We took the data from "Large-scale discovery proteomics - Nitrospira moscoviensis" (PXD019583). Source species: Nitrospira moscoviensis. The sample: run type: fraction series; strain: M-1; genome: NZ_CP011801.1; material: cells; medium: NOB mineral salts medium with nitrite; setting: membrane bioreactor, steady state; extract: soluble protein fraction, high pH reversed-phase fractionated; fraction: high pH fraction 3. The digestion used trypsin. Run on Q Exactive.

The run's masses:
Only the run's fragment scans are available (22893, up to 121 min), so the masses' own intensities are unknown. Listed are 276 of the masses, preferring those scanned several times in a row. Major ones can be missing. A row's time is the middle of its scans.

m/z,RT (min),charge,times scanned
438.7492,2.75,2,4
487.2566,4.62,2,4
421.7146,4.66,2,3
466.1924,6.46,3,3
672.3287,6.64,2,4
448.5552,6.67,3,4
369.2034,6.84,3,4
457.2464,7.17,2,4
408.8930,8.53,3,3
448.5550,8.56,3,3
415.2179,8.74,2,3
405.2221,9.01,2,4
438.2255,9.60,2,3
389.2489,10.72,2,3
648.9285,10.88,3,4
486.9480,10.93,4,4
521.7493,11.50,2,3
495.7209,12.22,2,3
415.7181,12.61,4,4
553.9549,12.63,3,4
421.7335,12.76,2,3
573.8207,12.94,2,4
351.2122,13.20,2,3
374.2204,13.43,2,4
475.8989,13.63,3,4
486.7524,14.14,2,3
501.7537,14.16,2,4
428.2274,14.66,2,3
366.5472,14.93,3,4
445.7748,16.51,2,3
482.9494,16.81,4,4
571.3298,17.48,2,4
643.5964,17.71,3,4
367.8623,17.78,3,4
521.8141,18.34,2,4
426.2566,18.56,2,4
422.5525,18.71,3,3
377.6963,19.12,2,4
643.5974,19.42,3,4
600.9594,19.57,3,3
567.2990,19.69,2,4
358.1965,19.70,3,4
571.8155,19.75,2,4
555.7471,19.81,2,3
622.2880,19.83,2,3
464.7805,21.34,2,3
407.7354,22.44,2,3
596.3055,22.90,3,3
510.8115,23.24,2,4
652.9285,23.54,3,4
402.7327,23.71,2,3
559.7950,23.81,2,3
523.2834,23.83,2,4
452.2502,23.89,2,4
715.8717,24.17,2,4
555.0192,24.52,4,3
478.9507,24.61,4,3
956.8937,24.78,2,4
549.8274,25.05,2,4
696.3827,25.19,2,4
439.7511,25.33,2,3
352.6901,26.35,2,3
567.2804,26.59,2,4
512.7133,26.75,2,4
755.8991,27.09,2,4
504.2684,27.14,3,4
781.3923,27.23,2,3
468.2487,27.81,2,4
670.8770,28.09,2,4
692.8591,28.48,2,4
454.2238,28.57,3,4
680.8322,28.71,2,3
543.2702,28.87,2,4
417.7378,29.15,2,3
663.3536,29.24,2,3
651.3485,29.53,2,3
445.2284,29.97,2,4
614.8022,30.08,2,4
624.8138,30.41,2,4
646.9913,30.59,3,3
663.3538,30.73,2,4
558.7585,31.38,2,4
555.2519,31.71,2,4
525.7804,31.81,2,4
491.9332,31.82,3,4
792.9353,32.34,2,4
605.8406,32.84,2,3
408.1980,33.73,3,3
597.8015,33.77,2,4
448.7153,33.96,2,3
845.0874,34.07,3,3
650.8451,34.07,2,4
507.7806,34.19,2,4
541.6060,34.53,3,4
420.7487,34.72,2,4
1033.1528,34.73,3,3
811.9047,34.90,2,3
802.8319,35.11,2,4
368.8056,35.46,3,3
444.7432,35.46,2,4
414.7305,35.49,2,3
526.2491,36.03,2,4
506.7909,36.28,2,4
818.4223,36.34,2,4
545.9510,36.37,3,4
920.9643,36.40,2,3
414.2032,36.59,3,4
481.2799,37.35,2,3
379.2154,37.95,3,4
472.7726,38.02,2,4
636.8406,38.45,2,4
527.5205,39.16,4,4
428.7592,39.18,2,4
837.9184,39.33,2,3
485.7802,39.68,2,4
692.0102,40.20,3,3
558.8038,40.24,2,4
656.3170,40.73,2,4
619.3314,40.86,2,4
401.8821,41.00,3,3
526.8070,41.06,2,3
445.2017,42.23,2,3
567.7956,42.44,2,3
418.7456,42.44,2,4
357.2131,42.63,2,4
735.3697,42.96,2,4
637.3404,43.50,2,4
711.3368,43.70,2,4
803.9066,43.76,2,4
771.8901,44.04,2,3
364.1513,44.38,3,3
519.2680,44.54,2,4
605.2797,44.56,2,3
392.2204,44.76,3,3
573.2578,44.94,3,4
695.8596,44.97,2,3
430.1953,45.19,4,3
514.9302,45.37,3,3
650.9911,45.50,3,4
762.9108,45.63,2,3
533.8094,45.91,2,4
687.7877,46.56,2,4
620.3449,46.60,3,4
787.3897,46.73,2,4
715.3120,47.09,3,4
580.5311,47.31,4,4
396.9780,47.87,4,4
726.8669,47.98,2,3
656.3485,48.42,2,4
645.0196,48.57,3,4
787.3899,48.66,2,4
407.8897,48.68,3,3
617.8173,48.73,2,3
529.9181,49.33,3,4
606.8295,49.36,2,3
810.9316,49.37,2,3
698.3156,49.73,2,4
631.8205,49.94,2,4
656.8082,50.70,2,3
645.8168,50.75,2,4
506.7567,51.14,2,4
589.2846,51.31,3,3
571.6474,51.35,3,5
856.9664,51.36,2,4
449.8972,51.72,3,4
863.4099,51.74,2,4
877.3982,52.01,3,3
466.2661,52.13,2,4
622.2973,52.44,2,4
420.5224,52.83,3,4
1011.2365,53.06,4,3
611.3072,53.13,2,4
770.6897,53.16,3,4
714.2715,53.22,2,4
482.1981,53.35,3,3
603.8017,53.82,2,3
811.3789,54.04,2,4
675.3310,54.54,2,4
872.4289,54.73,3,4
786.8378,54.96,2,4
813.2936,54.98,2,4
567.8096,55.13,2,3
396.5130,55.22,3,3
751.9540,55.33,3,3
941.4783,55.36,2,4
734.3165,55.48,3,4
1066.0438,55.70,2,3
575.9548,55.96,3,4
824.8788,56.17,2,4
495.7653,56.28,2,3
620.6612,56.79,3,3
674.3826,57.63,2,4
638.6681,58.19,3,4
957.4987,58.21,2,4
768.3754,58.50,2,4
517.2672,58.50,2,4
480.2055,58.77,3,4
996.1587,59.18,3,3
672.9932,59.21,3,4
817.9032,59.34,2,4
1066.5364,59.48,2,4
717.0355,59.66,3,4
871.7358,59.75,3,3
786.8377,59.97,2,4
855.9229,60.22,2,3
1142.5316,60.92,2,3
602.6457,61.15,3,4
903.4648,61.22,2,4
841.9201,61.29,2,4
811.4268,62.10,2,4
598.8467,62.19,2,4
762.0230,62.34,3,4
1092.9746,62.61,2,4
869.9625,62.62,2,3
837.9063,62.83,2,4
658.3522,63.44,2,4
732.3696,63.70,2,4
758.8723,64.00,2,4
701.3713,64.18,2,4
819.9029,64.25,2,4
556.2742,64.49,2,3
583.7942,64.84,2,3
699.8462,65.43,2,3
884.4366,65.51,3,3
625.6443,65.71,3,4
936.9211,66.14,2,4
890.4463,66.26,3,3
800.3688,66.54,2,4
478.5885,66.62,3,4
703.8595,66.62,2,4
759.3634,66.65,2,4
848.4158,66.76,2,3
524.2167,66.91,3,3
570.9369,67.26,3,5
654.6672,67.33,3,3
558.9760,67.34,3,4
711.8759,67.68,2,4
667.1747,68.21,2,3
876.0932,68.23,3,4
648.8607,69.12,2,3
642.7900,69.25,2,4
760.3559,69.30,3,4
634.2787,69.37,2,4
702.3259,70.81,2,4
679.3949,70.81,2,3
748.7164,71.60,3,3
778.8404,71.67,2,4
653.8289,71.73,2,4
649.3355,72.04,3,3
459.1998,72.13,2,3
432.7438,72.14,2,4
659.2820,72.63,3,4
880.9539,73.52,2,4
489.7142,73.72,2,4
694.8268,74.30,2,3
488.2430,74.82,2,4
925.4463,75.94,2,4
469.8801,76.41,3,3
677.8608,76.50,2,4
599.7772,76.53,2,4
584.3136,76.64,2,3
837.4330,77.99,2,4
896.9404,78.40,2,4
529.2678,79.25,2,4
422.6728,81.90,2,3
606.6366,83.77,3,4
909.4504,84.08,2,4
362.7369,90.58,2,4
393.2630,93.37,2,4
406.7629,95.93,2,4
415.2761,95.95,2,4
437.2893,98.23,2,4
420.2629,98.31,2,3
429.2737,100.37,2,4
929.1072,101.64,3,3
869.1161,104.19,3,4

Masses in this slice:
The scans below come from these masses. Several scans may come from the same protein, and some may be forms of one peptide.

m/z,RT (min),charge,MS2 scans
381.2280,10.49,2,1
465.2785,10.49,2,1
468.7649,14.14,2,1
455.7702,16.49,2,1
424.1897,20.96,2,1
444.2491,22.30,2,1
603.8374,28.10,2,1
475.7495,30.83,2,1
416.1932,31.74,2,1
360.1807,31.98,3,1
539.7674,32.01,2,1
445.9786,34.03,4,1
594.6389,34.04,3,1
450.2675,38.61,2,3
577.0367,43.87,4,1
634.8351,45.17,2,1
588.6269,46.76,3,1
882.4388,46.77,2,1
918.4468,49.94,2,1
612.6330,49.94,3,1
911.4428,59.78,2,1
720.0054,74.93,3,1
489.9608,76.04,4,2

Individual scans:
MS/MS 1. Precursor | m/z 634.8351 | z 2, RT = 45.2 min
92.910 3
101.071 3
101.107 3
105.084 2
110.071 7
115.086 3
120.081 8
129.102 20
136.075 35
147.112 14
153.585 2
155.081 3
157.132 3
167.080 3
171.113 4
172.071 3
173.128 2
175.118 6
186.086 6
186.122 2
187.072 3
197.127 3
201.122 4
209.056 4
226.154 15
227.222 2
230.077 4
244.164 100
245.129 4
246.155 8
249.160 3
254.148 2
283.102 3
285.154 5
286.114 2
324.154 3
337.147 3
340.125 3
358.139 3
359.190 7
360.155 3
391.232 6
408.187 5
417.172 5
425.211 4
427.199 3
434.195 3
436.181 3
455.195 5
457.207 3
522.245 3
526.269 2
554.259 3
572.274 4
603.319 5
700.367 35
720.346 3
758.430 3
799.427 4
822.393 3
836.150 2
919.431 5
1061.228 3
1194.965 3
Best candidate: ANNGLVPPEMVK, probability 90%
From: Sortilin N-terminal domain-containing protein (NITMOv2_0612, A0A0K2G7W5)
Annotation: 700.367: y6, 129.102: y1-18, 147.112: y1, 186.086: b2, 603.319: y5, 340.125: b4-17, 283.102: b3-17, 101.107: imm. K

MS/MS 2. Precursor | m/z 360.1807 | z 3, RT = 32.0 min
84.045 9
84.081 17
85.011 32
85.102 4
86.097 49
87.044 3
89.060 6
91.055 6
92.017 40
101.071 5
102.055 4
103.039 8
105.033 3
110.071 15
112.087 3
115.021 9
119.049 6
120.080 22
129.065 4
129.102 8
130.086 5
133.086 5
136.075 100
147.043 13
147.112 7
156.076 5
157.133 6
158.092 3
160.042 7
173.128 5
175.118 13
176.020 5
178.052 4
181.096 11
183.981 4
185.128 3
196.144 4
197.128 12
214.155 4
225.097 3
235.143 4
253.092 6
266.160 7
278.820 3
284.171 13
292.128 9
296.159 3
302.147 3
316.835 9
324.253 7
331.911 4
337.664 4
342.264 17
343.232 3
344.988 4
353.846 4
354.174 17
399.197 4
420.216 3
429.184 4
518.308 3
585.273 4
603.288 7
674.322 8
Best candidate: YQLAGFDHK, probability 99%
From: Uncharacterized protein (NITMOv2_2062, A0A0K2GCA3)
Annotation: 136.075: imm. Y, 86.097: imm. L/I, 120.080: imm. F, 84.081: imm. K-17, 354.174: p-18^3, 110.071: imm. H, 284.171: y2, 292.128: b2, 84.045: imm. Q-17, 129.102: y1-18, 674.322: y6, 266.160: y2-18, 147.112: y1, 603.288: y5, 157.133: int(LA-28), 253.092: int(DH), 130.086: y1-17, 101.071: imm. Q, 585.273: y5-18, 399.197: y3, 129.065: int(AG), 337.664: y6^2, 225.097: int(DH-28), 185.128: int(LA), 302.147: y5^2

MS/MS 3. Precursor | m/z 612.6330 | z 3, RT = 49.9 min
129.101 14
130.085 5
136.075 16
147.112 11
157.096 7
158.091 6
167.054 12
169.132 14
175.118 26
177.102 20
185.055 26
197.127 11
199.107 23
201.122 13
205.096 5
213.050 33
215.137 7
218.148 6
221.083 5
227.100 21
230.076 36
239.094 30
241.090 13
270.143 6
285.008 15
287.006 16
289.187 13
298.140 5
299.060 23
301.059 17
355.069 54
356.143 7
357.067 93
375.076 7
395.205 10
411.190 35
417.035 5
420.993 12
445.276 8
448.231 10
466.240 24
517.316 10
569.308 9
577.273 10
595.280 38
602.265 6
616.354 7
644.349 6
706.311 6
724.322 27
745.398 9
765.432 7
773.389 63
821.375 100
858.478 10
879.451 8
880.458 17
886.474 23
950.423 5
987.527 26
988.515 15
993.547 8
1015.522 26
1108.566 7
Best candidate: GFSRPVELEPEEAGYR, probability 99%
From: Uncharacterized protein (NITMOv2_2062, A0A0K2GCA3)
Annotation: 821.375: y7, 773.389: b7, 595.280: y5, 411.190: y7^2, 724.322: y6, 987.527: a9, 1015.522: b9, 175.118: y1, 466.240: y4, 886.474: b8, 177.102: a2, 136.075: imm. Y, 395.205: y3, 577.273: y5-18, 448.231: b4, 858.478: a8, 745.398: a7, 616.354: a6, 356.143: int(EPE), 644.349: b6, 158.091: y1-17, 706.311: y6-18, 205.096: b2, 950.423: y8, 298.140: y5^2

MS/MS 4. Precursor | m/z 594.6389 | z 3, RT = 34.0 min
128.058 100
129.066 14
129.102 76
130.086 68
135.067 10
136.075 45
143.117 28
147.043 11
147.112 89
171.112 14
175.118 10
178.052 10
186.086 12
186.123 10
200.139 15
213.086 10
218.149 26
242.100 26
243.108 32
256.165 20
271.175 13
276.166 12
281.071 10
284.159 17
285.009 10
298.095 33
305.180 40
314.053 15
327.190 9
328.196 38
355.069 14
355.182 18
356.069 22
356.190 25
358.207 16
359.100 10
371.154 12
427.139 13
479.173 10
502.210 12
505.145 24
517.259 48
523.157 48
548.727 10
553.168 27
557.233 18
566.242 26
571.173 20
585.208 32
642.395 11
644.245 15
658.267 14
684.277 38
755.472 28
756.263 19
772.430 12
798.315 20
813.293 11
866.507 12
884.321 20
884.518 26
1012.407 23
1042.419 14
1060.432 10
Best candidate: C(+57.02)HSEAVNVELERPLK with an M+1 precursor, probability 98%
From: Aspartate-semialdehyde dehydrogenase (asd, A0A0K2G9M1)
Annotation: 147.112: y1, 129.102: y1-18, 130.086: y1-17, 684.277: b6, 298.095: b2, 585.208: b5, 755.472: y6, 884.518: y7, 798.315: b7, 866.507: y7-18, 642.395: y5

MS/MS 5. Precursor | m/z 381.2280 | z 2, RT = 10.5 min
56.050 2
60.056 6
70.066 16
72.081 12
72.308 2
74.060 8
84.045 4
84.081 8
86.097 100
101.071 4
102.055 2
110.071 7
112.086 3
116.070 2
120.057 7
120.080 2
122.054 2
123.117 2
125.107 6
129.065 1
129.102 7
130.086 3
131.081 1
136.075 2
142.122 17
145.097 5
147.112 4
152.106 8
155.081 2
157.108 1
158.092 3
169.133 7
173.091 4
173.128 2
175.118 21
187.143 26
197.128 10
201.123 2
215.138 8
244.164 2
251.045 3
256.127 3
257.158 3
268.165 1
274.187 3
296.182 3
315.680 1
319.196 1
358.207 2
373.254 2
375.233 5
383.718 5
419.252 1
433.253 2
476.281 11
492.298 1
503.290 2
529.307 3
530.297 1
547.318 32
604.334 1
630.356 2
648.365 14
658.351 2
Best candidate: LTATTVR, probability 99%
From: Aspartate-semialdehyde dehydrogenase (asd, A0A0K2G9M1)
Annotation: 86.097: imm. L/I, 547.318: y5, 187.143: a2, 175.118: y1, 648.365: y6, 72.081: imm. V, 476.281: y4, 197.128: b2-18, 74.060: imm. T, 215.138: b2, 145.097: int(TA-28), 375.233: y3, 173.091: int(TA), 257.158: y2-17, 274.187: y2, 158.092: y1-17, 529.307: y5-18, 112.086: imm. R-17, 201.123: int(TV), 358.207: y3-17, 173.128: int(TV-28), 630.356: y6-18, 155.081: int(TA-18), 315.680: y6-18^2, 268.165: b3-18, 157.108: y1-18

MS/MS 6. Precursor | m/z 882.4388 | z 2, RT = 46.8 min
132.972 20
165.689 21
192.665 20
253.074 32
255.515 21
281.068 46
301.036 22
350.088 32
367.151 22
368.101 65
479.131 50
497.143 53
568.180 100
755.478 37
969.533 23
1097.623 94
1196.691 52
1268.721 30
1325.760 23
Best candidate: C(+39.99)HSEAVNVELERPLK, probability 40%
From: Aspartate-semialdehyde dehydrogenase (asd, A0A0K2G9M1), if the peptide is right
Annotation: 568.180: b5, 1097.623: y9, 368.101: b3, 497.143: b4, 1196.691: y10, 479.131: b4-18, 281.068: b2, 755.478: y6, 253.074: a2, 350.088: b3-18

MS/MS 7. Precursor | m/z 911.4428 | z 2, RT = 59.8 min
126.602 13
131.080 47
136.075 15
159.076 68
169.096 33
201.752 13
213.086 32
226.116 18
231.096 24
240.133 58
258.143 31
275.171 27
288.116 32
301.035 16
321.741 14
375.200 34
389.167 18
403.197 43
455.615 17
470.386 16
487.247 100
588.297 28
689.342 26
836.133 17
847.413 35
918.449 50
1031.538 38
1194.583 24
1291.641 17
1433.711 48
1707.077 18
Best candidate: SAETPAAYIASATTPDQK, probability 99%
From: uroporphyrinogen-III C-methyltransferase (cobA, A0A0K2GAM7)
Annotation: 487.247: y4, 159.076: b2, 240.133: int(PAA), 918.449: y9, 1433.711: y14, 131.080: a2, 403.197: int(PAAY), 1031.538: y10, 847.413: y8, 169.096: int(PA), 288.116: b3, 213.086: int(PD), 258.143: y2-17, 588.297: y5, 275.171: y2, 689.342: y6, 1194.583: y11, 231.096: int(ET), 389.167: b4, 136.075: imm. Y

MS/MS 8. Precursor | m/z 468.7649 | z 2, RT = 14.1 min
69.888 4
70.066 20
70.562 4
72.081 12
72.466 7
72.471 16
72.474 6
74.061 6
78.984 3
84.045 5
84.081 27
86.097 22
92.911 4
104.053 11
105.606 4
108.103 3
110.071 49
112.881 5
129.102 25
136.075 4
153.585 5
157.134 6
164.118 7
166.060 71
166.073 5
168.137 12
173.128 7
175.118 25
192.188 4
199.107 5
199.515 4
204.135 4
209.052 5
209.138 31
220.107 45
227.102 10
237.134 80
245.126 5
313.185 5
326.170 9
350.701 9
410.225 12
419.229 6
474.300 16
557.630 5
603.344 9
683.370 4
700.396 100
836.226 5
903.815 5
Best candidate: VHPEVLSR, probability 99%
From: uroporphyrinogen-III C-methyltransferase (cobA, A0A0K2GAM7)
Annotation: 700.396: y6, 237.134: b2, 110.071: imm. H, 209.138: a2, 175.118: y1, 86.097: imm. L/I, 70.066: imm. P, 474.300: y4, 72.081: imm. V, 410.225: y7-18^2, 227.102: int(PE), 350.701: y6^2, 603.344: y5, 326.170: int(PEV), 419.229: y7^2, 84.045: imm. E-18, 245.126: y2-17, 199.107: int(PE-28), 683.370: y6-17

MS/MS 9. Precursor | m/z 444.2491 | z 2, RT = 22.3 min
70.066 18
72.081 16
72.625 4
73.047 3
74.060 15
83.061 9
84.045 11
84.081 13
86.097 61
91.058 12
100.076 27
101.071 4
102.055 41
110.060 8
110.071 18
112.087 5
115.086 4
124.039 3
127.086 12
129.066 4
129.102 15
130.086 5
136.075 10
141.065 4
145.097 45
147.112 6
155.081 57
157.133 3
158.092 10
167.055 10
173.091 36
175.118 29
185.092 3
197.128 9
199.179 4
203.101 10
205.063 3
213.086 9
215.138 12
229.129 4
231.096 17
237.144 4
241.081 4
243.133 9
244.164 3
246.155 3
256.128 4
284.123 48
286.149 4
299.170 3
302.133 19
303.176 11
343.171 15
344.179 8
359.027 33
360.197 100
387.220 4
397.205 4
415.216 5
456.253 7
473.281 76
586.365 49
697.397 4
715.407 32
Best candidate: ATELLGGAR, probability 99%
From: Fumarate hydratase class II (fumC, A0A0K2GC26)
Annotation: 360.197: y4, 473.281: y5, 86.097: imm. L/I, 155.081: b2-18, 586.365: y6, 284.123: b3-18, 145.097: a2, 102.055: imm. E, 173.091: b2, 715.407: y7, 175.118: y1, 302.133: b3, 231.096: int(TE), 343.171: y4-17, 74.060: imm. T, 215.138: int(EL-28), 303.176: y3, 84.045: imm. E-18, 158.092: y1-17, 203.101: int(TE-28), 243.133: int(EL), 213.086: int(TE-18), 344.179: int(TEL), 456.253: y5-17, 415.216: b4, 112.087: imm. R-17, 229.129: y2-17, 697.397: y7-18, 237.144: y5^2, 397.205: b4-18, 286.149: y3-17, 101.071: int(GA-28), 129.066: int(GA), 387.220: a4, 299.170: int(LGGA), 246.155: y2

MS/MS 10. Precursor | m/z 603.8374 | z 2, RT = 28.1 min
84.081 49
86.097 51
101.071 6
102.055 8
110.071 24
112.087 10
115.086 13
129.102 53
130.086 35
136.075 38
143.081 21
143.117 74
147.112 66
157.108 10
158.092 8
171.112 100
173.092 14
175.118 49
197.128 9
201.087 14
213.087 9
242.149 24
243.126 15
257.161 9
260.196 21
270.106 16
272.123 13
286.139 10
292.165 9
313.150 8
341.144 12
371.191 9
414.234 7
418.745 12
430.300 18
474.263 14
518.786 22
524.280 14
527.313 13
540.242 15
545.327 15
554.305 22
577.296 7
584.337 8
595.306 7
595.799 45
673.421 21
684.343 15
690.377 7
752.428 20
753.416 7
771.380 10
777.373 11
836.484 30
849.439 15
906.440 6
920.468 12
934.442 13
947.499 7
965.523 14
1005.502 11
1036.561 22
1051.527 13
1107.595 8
Best candidate: VAAEYKDGILK, probability 99%
From: Heat shock protein, Hsp20 family (NITMOv2_3932, A0A0K2GI74)
Annotation: 171.112: b2, 143.117: a2, 147.112: y1, 129.102: y1-18, 86.097: imm. L/I, 84.081: imm. K-17, 136.075: imm. Y, 130.086: y1-17, 836.484: y7, 242.149: b3, 554.305: y10^2, 1036.561: y9, 518.786: y9^2, 260.196: y2, 143.081: int(AA), 673.421: y6, 430.300: y4, 545.327: y5, 173.092: int(AE-28), 201.087: int(AE), 965.523: y8, 474.263: y8-18^2, 115.086: int(AA-28), 527.313: y5-18, 272.123: int(AAE), 418.745: y7^2, 777.373: b7, 286.139: int(DGI), 371.191: b4, 292.165: int(YK), 102.055: imm. E, 1107.595: y10, 414.234: int(KDGI)
Looks chimeric with: RMAPVESYVR/2 at m/z 604.31, with 175.118: y1, 524.280: y4, 684.343: b6, 771.380: b7, 849.439: y7, 934.442: b8

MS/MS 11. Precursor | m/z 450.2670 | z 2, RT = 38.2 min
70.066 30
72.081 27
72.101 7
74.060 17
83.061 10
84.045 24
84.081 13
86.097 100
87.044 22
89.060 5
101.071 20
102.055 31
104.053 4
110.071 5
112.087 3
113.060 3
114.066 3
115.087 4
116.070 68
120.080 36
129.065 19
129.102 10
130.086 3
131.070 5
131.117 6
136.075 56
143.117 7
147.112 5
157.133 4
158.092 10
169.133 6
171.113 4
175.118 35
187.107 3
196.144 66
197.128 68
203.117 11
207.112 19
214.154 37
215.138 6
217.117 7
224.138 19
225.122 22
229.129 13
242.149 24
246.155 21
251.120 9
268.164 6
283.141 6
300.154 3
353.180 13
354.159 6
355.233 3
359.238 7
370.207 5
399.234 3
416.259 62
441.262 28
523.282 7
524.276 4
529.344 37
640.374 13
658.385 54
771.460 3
Best candidate: QIELGIAR, probability 99%
From: Fumarate hydratase class II (fumC, A0A0K2GC26)
Annotation: 86.097: imm. L/I, 416.259: y4, 658.385: y6, 214.154: a2, 529.344: y5, 175.118: y1, 102.055: imm. E, 441.262: p-18^2, 242.149: b2, 84.045: imm. E-18, 225.122: b2-17, 246.155: y2, 101.071: a1, 224.138: b2-18, 353.180: b3-18, 640.374: y6-18, 229.129: y2-17, 158.092: y1-17, 523.282: b5-18, 359.238: y3, 143.117: int(LG-28), 171.113: int(LG), 112.087: imm. R-17, 399.234: y4-17, 300.154: int(ELG), 355.233: int(LGIA)

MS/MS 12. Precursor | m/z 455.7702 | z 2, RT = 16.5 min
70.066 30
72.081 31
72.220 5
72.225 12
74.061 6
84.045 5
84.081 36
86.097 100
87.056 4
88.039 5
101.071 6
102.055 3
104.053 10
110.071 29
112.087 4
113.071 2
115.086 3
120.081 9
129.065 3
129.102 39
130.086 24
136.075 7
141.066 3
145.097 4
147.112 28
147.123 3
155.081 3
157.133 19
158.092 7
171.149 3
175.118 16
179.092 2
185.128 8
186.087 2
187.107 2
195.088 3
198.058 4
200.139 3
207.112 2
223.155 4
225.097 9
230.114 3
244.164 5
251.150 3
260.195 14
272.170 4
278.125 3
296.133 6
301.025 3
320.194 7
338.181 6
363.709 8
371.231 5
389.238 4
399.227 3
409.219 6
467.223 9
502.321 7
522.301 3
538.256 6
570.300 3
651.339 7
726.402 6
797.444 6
Best candidate: LASHIEIK, probability 99%
From: Putative Oxidoreductase, GFO/IDH/MOCA family (NITMOv2_2240, A0A0K2GCG9)
Annotation: 86.097: imm. L/I, 129.102: y1-18, 84.081: imm. K-17, 110.071: imm. H, 147.112: y1, 130.086: y1-17, 157.133: a2, 260.195: y2, 225.097: int(SH), 467.223: int(SHIE), 185.128: b2, 363.709: y6^2, 320.194: y5^2, 651.339: b6, 502.321: y4, 296.133: int(ASH), 338.181: int(SHI), 409.219: b4, 797.444: y7, 726.402: y6, 371.231: y3-18, 84.045: imm. E-18, 244.164: a3, 223.155: int(HI-28), 389.238: y3, 251.150: int(HI), 522.301: b5, 399.227: y7^2, 278.125: int(ASH-18), 102.055: imm. E

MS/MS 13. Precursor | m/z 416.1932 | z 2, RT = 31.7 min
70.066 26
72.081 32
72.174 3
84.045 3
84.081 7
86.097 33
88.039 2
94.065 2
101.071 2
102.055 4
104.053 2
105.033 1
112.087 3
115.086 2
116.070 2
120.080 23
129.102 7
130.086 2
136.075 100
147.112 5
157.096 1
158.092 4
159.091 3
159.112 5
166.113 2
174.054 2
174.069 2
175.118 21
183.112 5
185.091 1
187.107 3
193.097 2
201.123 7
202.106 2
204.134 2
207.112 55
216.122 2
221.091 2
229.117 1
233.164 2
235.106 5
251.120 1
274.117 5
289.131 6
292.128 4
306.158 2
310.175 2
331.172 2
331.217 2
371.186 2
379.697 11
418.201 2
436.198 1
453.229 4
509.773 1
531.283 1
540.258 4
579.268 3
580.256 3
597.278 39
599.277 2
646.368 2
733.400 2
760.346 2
Best candidate: AYGSFMR, probability 99%
From: Heat shock protein, Hsp20 family (NITMOv2_3932, A0A0K2GI74)
Annotation: 136.075: imm. Y, 207.112: a2, 597.278: y5, 120.080: imm. F, 175.118: y1, 289.131: y2-17, 274.117: b3-18, 235.106: b2, 292.128: b3, 540.258: y4, 453.229: y3, 158.092: y1-17, 579.268: y5-18, 112.087: imm. R-17, 580.256: y5-17, 760.346: y6, 104.053: imm. M, 306.158: y2, 221.091: int(YG), 193.097: int(YG-28), 436.198: y3-17

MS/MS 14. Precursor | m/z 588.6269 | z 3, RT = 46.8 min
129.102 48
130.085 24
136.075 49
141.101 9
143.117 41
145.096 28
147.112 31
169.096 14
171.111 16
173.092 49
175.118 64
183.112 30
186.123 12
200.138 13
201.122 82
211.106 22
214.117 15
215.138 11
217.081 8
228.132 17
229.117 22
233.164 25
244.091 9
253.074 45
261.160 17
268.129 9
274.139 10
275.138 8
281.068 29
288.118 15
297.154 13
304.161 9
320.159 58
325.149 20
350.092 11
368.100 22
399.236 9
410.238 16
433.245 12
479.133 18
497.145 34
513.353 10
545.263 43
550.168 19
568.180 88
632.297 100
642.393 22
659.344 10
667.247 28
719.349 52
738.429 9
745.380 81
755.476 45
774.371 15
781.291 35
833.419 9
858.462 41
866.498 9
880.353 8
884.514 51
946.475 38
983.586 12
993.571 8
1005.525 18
Best candidate: C(+39.99)HSEAVNVELERPLK, probability 75%
From: Aspartate-semialdehyde dehydrogenase (asd, A0A0K2G9M1), if the peptide is right
Annotation: 568.180: b5, 884.514: y7, 129.102: y1-18, 253.074: a2, 755.476: y6, 781.291: b7, 497.145: b4, 147.112: y1, 281.068: b2, 667.247: b6, 130.085: y1-17, 642.393: y5, 368.100: b3, 550.168: b5-18, 479.133: b4-18, 288.118: int(SEA), 983.586: y8, 350.092: b3-18, 513.353: y4, 866.498: y7-18, 399.236: int(LER), 880.353: b8

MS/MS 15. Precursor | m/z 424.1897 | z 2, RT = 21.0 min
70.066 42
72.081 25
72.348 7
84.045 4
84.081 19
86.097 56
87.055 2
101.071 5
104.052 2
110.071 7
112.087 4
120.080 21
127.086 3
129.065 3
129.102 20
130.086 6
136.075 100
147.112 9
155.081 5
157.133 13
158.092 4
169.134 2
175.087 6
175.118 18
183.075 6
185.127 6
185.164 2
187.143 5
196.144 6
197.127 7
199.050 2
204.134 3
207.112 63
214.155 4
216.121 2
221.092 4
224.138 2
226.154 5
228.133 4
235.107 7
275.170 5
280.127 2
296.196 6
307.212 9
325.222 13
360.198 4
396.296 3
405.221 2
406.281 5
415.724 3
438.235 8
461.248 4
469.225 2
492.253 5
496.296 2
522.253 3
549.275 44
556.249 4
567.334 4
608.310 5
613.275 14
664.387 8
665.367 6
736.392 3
Relative to scan 13, the neutral mass is about 15.99 Da heavier. The peaks in common include that scan's b2 and y1. Shifted by that mass: that scan's y3 to 469.225, y4 to 556.249, y5 to 613.275.
Best candidate: AYGSFM(+15.99)R, probability 98%
From: Heat shock protein, Hsp20 family (NITMOv2_3932, A0A0K2GI74)
Annotation: 136.075: imm. Y, 207.112: a2, 549.275: y5-64, 120.080: imm. F, 175.118: y1, 613.275: y5, 235.107: b2, 492.253: y4-64, 556.249: y4, 112.087: imm. R-17, 158.092: y1-17, 405.221: y3-64, 104.052: imm. M, 469.225: y3

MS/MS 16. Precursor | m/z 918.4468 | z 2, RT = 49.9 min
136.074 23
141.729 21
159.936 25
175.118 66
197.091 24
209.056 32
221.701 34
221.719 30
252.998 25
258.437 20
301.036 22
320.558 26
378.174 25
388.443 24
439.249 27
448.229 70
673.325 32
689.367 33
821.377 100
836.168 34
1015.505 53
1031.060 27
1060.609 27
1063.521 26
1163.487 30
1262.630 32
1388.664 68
The same neutral mass as scan 3, in a different charge state and at about the same time. The peaks in common include scan 3's b4, b9, y1 and y7.
Best candidate: GFSRPVELEPEEAGYR, probability 90%
From: Uncharacterized protein (NITMOv2_2062, A0A0K2GCA3)
Annotation: 821.377: y7, 448.229: b4, 1388.664: y12, 175.118: y1, 1015.505: b9, 378.174: y3-17, 136.074: imm. Y

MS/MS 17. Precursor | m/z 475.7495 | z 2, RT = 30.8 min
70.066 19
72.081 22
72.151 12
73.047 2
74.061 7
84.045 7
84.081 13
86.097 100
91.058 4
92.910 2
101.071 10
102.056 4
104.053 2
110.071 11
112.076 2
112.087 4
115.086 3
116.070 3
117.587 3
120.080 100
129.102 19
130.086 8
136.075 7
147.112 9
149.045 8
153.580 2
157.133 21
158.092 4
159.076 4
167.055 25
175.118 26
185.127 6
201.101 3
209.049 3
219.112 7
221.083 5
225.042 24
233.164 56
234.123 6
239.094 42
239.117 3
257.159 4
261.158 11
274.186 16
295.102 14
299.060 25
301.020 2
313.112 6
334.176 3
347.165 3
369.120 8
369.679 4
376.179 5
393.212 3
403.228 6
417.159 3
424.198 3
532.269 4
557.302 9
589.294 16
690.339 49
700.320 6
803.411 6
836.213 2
Best candidate: FLTGEEVR, probability 99%
From: Putative Oxidoreductase, GFO/IDH/MOCA family (NITMOv2_2240, A0A0K2GCG9)
Annotation: 86.097: imm. L/I, 120.080: imm. F, 233.164: a2, 690.339: y6, 175.118: y1, 72.081: imm. V, 589.294: y5, 274.186: y2, 261.158: b2, 84.045: imm. E-18, 74.061: imm. T, 403.228: y3, 803.411: y7, 102.056: imm. E, 158.092: y1-17, 159.076: int(TG), 532.269: y4, 257.159: y2-17, 112.087: imm. R-17, 417.159: int(TGEE), 393.212: y7-18^2

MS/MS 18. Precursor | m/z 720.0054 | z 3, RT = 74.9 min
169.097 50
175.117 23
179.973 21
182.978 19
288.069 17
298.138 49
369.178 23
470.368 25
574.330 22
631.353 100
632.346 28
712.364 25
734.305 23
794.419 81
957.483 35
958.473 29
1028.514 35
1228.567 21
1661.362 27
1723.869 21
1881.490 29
Best candidate: DTM(+15.99)GELAVPAEAYYGVQTAR, probability 90%
From: Fumarate hydratase class II (fumC, A0A0K2GC26)
Annotation: 631.353: y6, 794.419: y7, 169.097: int(PA), 298.138: int(PAE), 957.483: y8, 1028.514: y9, 175.117: y1, 369.178: int(PAEA), 734.305: b7, 574.330: y5

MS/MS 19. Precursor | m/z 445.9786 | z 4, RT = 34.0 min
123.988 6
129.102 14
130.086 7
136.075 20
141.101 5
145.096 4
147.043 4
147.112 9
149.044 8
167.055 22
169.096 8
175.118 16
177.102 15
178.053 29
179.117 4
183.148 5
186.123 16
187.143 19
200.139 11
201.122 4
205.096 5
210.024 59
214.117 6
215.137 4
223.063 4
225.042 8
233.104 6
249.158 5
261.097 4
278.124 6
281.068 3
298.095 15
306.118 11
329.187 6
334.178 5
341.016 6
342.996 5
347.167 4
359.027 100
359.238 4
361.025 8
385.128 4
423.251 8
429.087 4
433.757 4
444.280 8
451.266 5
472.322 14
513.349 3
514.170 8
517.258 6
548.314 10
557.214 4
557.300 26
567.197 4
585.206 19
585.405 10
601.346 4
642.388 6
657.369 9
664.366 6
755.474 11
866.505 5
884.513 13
Best candidate: C(+57.02)HSEAVNVELERPLK, probability 99%
From: Aspartate-semialdehyde dehydrogenase (asd, A0A0K2G9M1)
Annotation: 585.206: b5, 298.095: b2, 129.102: y1-18, 884.513: y7, 755.474: y6, 147.112: y1, 514.170: b4, 423.251: y11^3, 130.086: y1-17, 642.388: y5, 866.505: y7-18, 385.128: b3, 567.197: b5-18, 433.757: y7-18^2, 557.214: a5, 513.349: y4

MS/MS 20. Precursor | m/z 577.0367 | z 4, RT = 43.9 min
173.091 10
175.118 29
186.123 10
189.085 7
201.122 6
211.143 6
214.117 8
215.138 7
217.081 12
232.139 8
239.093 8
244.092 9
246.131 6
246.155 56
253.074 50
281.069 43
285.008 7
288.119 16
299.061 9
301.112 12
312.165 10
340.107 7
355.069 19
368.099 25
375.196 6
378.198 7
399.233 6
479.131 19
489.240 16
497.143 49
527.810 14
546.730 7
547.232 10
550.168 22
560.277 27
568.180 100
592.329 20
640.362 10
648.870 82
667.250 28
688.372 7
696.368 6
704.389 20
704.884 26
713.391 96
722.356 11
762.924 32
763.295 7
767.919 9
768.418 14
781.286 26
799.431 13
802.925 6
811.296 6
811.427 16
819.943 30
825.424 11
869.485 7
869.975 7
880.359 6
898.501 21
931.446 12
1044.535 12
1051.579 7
Best candidate: C(+39.99)HSEAVNVELERPLKANEAR, probability 75%
From: Aspartate-semialdehyde dehydrogenase (asd, A0A0K2G9M1), if the peptide is right
Annotation: 568.180: b5, 713.391: y12^2, 648.870: y11^2, 246.155: y2, 253.074: a2, 497.143: b4, 281.069: b2, 762.924: y13^2, 819.943: y14^2, 175.118: y1, 667.250: b6, 560.277: y5, 704.884: y12-17^2, 781.286: b7, 368.099: b3, 550.168: b5-18, 898.501: y8, 704.389: y12-18^2, 592.329: y10^2, 479.131: b4-18, 811.427: y14-17^2, 288.119: int(SEA), 489.240: y4, 527.810: y9^2, 217.081: int(SE), 640.362: y11-17^2, 186.123: int(VN-28), 244.092: int(NE), 214.117: int(VN), 688.372: y6, 869.485: y15^2, 189.085: int(SE-28), 340.107: a3, 375.196: y3, 880.359: b8, 211.143: int(PL), 399.233: int(LER)

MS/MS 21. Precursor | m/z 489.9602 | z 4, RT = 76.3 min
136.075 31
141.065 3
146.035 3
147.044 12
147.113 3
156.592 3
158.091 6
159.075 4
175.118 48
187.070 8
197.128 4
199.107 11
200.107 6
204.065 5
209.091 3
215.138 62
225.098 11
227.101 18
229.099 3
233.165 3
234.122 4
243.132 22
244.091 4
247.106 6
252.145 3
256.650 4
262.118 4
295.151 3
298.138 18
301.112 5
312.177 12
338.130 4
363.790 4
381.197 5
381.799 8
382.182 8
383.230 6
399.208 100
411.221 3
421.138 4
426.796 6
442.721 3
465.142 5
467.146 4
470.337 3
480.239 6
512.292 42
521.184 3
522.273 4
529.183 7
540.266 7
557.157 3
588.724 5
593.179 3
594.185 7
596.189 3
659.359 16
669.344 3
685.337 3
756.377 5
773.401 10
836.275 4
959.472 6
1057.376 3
Best candidate: unidentified

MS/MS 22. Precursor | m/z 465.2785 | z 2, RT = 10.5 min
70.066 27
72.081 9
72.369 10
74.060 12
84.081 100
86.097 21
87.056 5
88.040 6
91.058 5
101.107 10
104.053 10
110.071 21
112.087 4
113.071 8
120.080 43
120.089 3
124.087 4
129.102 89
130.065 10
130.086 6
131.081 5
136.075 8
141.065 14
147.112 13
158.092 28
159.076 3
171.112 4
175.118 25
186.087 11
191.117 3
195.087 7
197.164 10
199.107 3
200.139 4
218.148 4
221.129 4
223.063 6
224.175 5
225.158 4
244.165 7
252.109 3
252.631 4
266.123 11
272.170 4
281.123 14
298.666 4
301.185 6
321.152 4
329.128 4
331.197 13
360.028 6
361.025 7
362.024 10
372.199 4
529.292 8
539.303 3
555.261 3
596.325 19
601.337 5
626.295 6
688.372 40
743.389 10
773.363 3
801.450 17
Best candidate: KLSANLQR, probability 98%
From: uroporphyrinogen-III C-methyltransferase (cobA, A0A0K2GAM7)
Annotation: 84.081: imm. K-17, 688.372: y6, 158.092: y1-17, 175.118: y1, 86.097: imm. L/I, 801.450: y7, 101.107: a1, 224.175: b2-18, 601.337: y5, 87.056: imm. N, 112.087: imm. R-17, 225.158: b2-17

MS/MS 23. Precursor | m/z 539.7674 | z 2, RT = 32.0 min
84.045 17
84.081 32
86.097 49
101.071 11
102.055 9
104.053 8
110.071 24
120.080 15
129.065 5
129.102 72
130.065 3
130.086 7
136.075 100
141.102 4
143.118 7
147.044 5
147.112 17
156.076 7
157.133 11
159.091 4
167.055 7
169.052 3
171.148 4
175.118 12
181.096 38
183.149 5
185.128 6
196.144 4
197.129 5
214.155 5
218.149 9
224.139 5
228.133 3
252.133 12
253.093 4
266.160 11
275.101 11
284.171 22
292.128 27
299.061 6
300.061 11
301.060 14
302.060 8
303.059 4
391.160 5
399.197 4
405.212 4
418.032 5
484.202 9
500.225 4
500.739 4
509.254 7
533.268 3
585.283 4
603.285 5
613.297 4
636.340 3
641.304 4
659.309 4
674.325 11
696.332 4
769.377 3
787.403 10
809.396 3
The same neutral mass as scan 2, in a different charge state and at about the same time. Recurring here: scan 2's b2, y1, y2, y3, y5 and y6.
Best candidate: YQLAGFDHK, probability 99%
From: Uncharacterized protein (NITMOv2_2062, A0A0K2GCA3)
Annotation: 136.075: imm. Y, 129.102: y1-18, 86.097: imm. L/I, 84.081: imm. K-17, 292.128: b2, 110.071: imm. H, 284.171: y2, 84.045: imm. Q-17, 147.112: y1, 120.080: imm. F, 157.133: int(LA-28), 101.071: imm. Q, 275.101: b2-17, 266.160: y2-18, 674.325: y6, 787.403: y7, 130.086: y1-17, 185.128: int(LA), 603.285: y5, 129.065: int(AG), 391.160: int(AGFD), 399.197: y3, 253.093: int(DH), 405.212: b3, 533.268: b5

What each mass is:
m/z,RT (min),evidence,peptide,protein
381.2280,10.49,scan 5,LTATTVR,asd
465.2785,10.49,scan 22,KLSANLQR,cobA
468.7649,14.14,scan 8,VHPEVLSR,cobA
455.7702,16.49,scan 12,LASHIEIK,"Putative Oxidoreductase, GFO/IDH/MOCA family (A0A0K2GCG9)"
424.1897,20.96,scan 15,AYGSFM(+15.99)R,"Heat shock protein, Hsp20 family (A0A0K2GI74)"
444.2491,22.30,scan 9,ATELLGGAR,fumC
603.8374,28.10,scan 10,VAAEYKDGILK,"Heat shock protein, Hsp20 family (A0A0K2GI74)"
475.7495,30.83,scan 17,FLTGEEVR,"Putative Oxidoreductase, GFO/IDH/MOCA family (A0A0K2GCG9)"
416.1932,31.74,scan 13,AYGSFMR,"Heat shock protein, Hsp20 family (A0A0K2GI74)"
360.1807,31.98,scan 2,YQLAGFDHK,Uncharacterized protein (A0A0K2GCA3)
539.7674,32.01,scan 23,YQLAGFDHK,Uncharacterized protein (A0A0K2GCA3)
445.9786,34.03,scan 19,C(+57.02)HSEAVNVELERPLK,asd
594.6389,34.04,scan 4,C(+57.02)HSEAVNVELERPLK with an M+1 precursor,asd
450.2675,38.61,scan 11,QIELGIAR,fumC
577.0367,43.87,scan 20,C(+39.99)HSEAVNVELERPLKANEAR (uncertain),"asd, if the peptide is right"
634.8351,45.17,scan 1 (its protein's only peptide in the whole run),ANNGLVPPEMVK,Sortilin N-terminal domain-containing protein (A0A0K2G7W5) (rests on one peptide)
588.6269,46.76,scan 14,C(+39.99)HSEAVNVELERPLK (uncertain),"asd, if the peptide is right"
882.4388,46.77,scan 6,C(+39.99)HSEAVNVELERPLK (only a guess),"asd, if the peptide is right"
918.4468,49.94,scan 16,GFSRPVELEPEEAGYR,Uncharacterized protein (A0A0K2GCA3)
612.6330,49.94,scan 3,GFSRPVELEPEEAGYR,Uncharacterized protein (A0A0K2GCA3)
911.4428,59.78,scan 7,SAETPAAYIASATTPDQK,cobA
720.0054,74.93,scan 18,DTM(+15.99)GELAVPAEAYYGVQTAR,fumC
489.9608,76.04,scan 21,unknown,-

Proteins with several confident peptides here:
- Scans 2, 3, 16 and 23: 2 peptides of Uncharacterized protein (NITMOv2_2062, A0A0K2GCA3). These scans cover residues 9-17 and 20-35 of its 120 residues.
- Scans 4, 5 and 19: 2 peptides of Aspartate-semialdehyde dehydrogenase (asd, A0A0K2G9M1). These scans cover residues 235-241 and 247-261 of its 341 residues. Scans 6, 14 and 20 may belong here too.
- Scans 7, 8 and 22: 3 peptides of uroporphyrinogen-III C-methyltransferase (cobA, A0A0K2GAM7). These scans cover residues 75-82, 182-189 and 196-213 of its 491 residues.
- Scans 9, 11 and 18: 3 peptides of Fumarate hydratase class II (fumC, A0A0K2GC26). These scans cover residues 24-43, 129-137 and 221-228 of its 485 residues.
- Scans 10, 13 and 15: 2 peptides of Heat shock protein, Hsp20 family (NITMOv2_3932, A0A0K2GI74). These scans cover residues 109-115 and 128-138 of its 157 residues.
- Scans 12 and 17: 2 peptides of Putative Oxidoreductase, GFO/IDH/MOCA family (NITMOv2_2240, A0A0K2GCG9). These scans cover residues 155-162 and 191-198 of its 336 residues.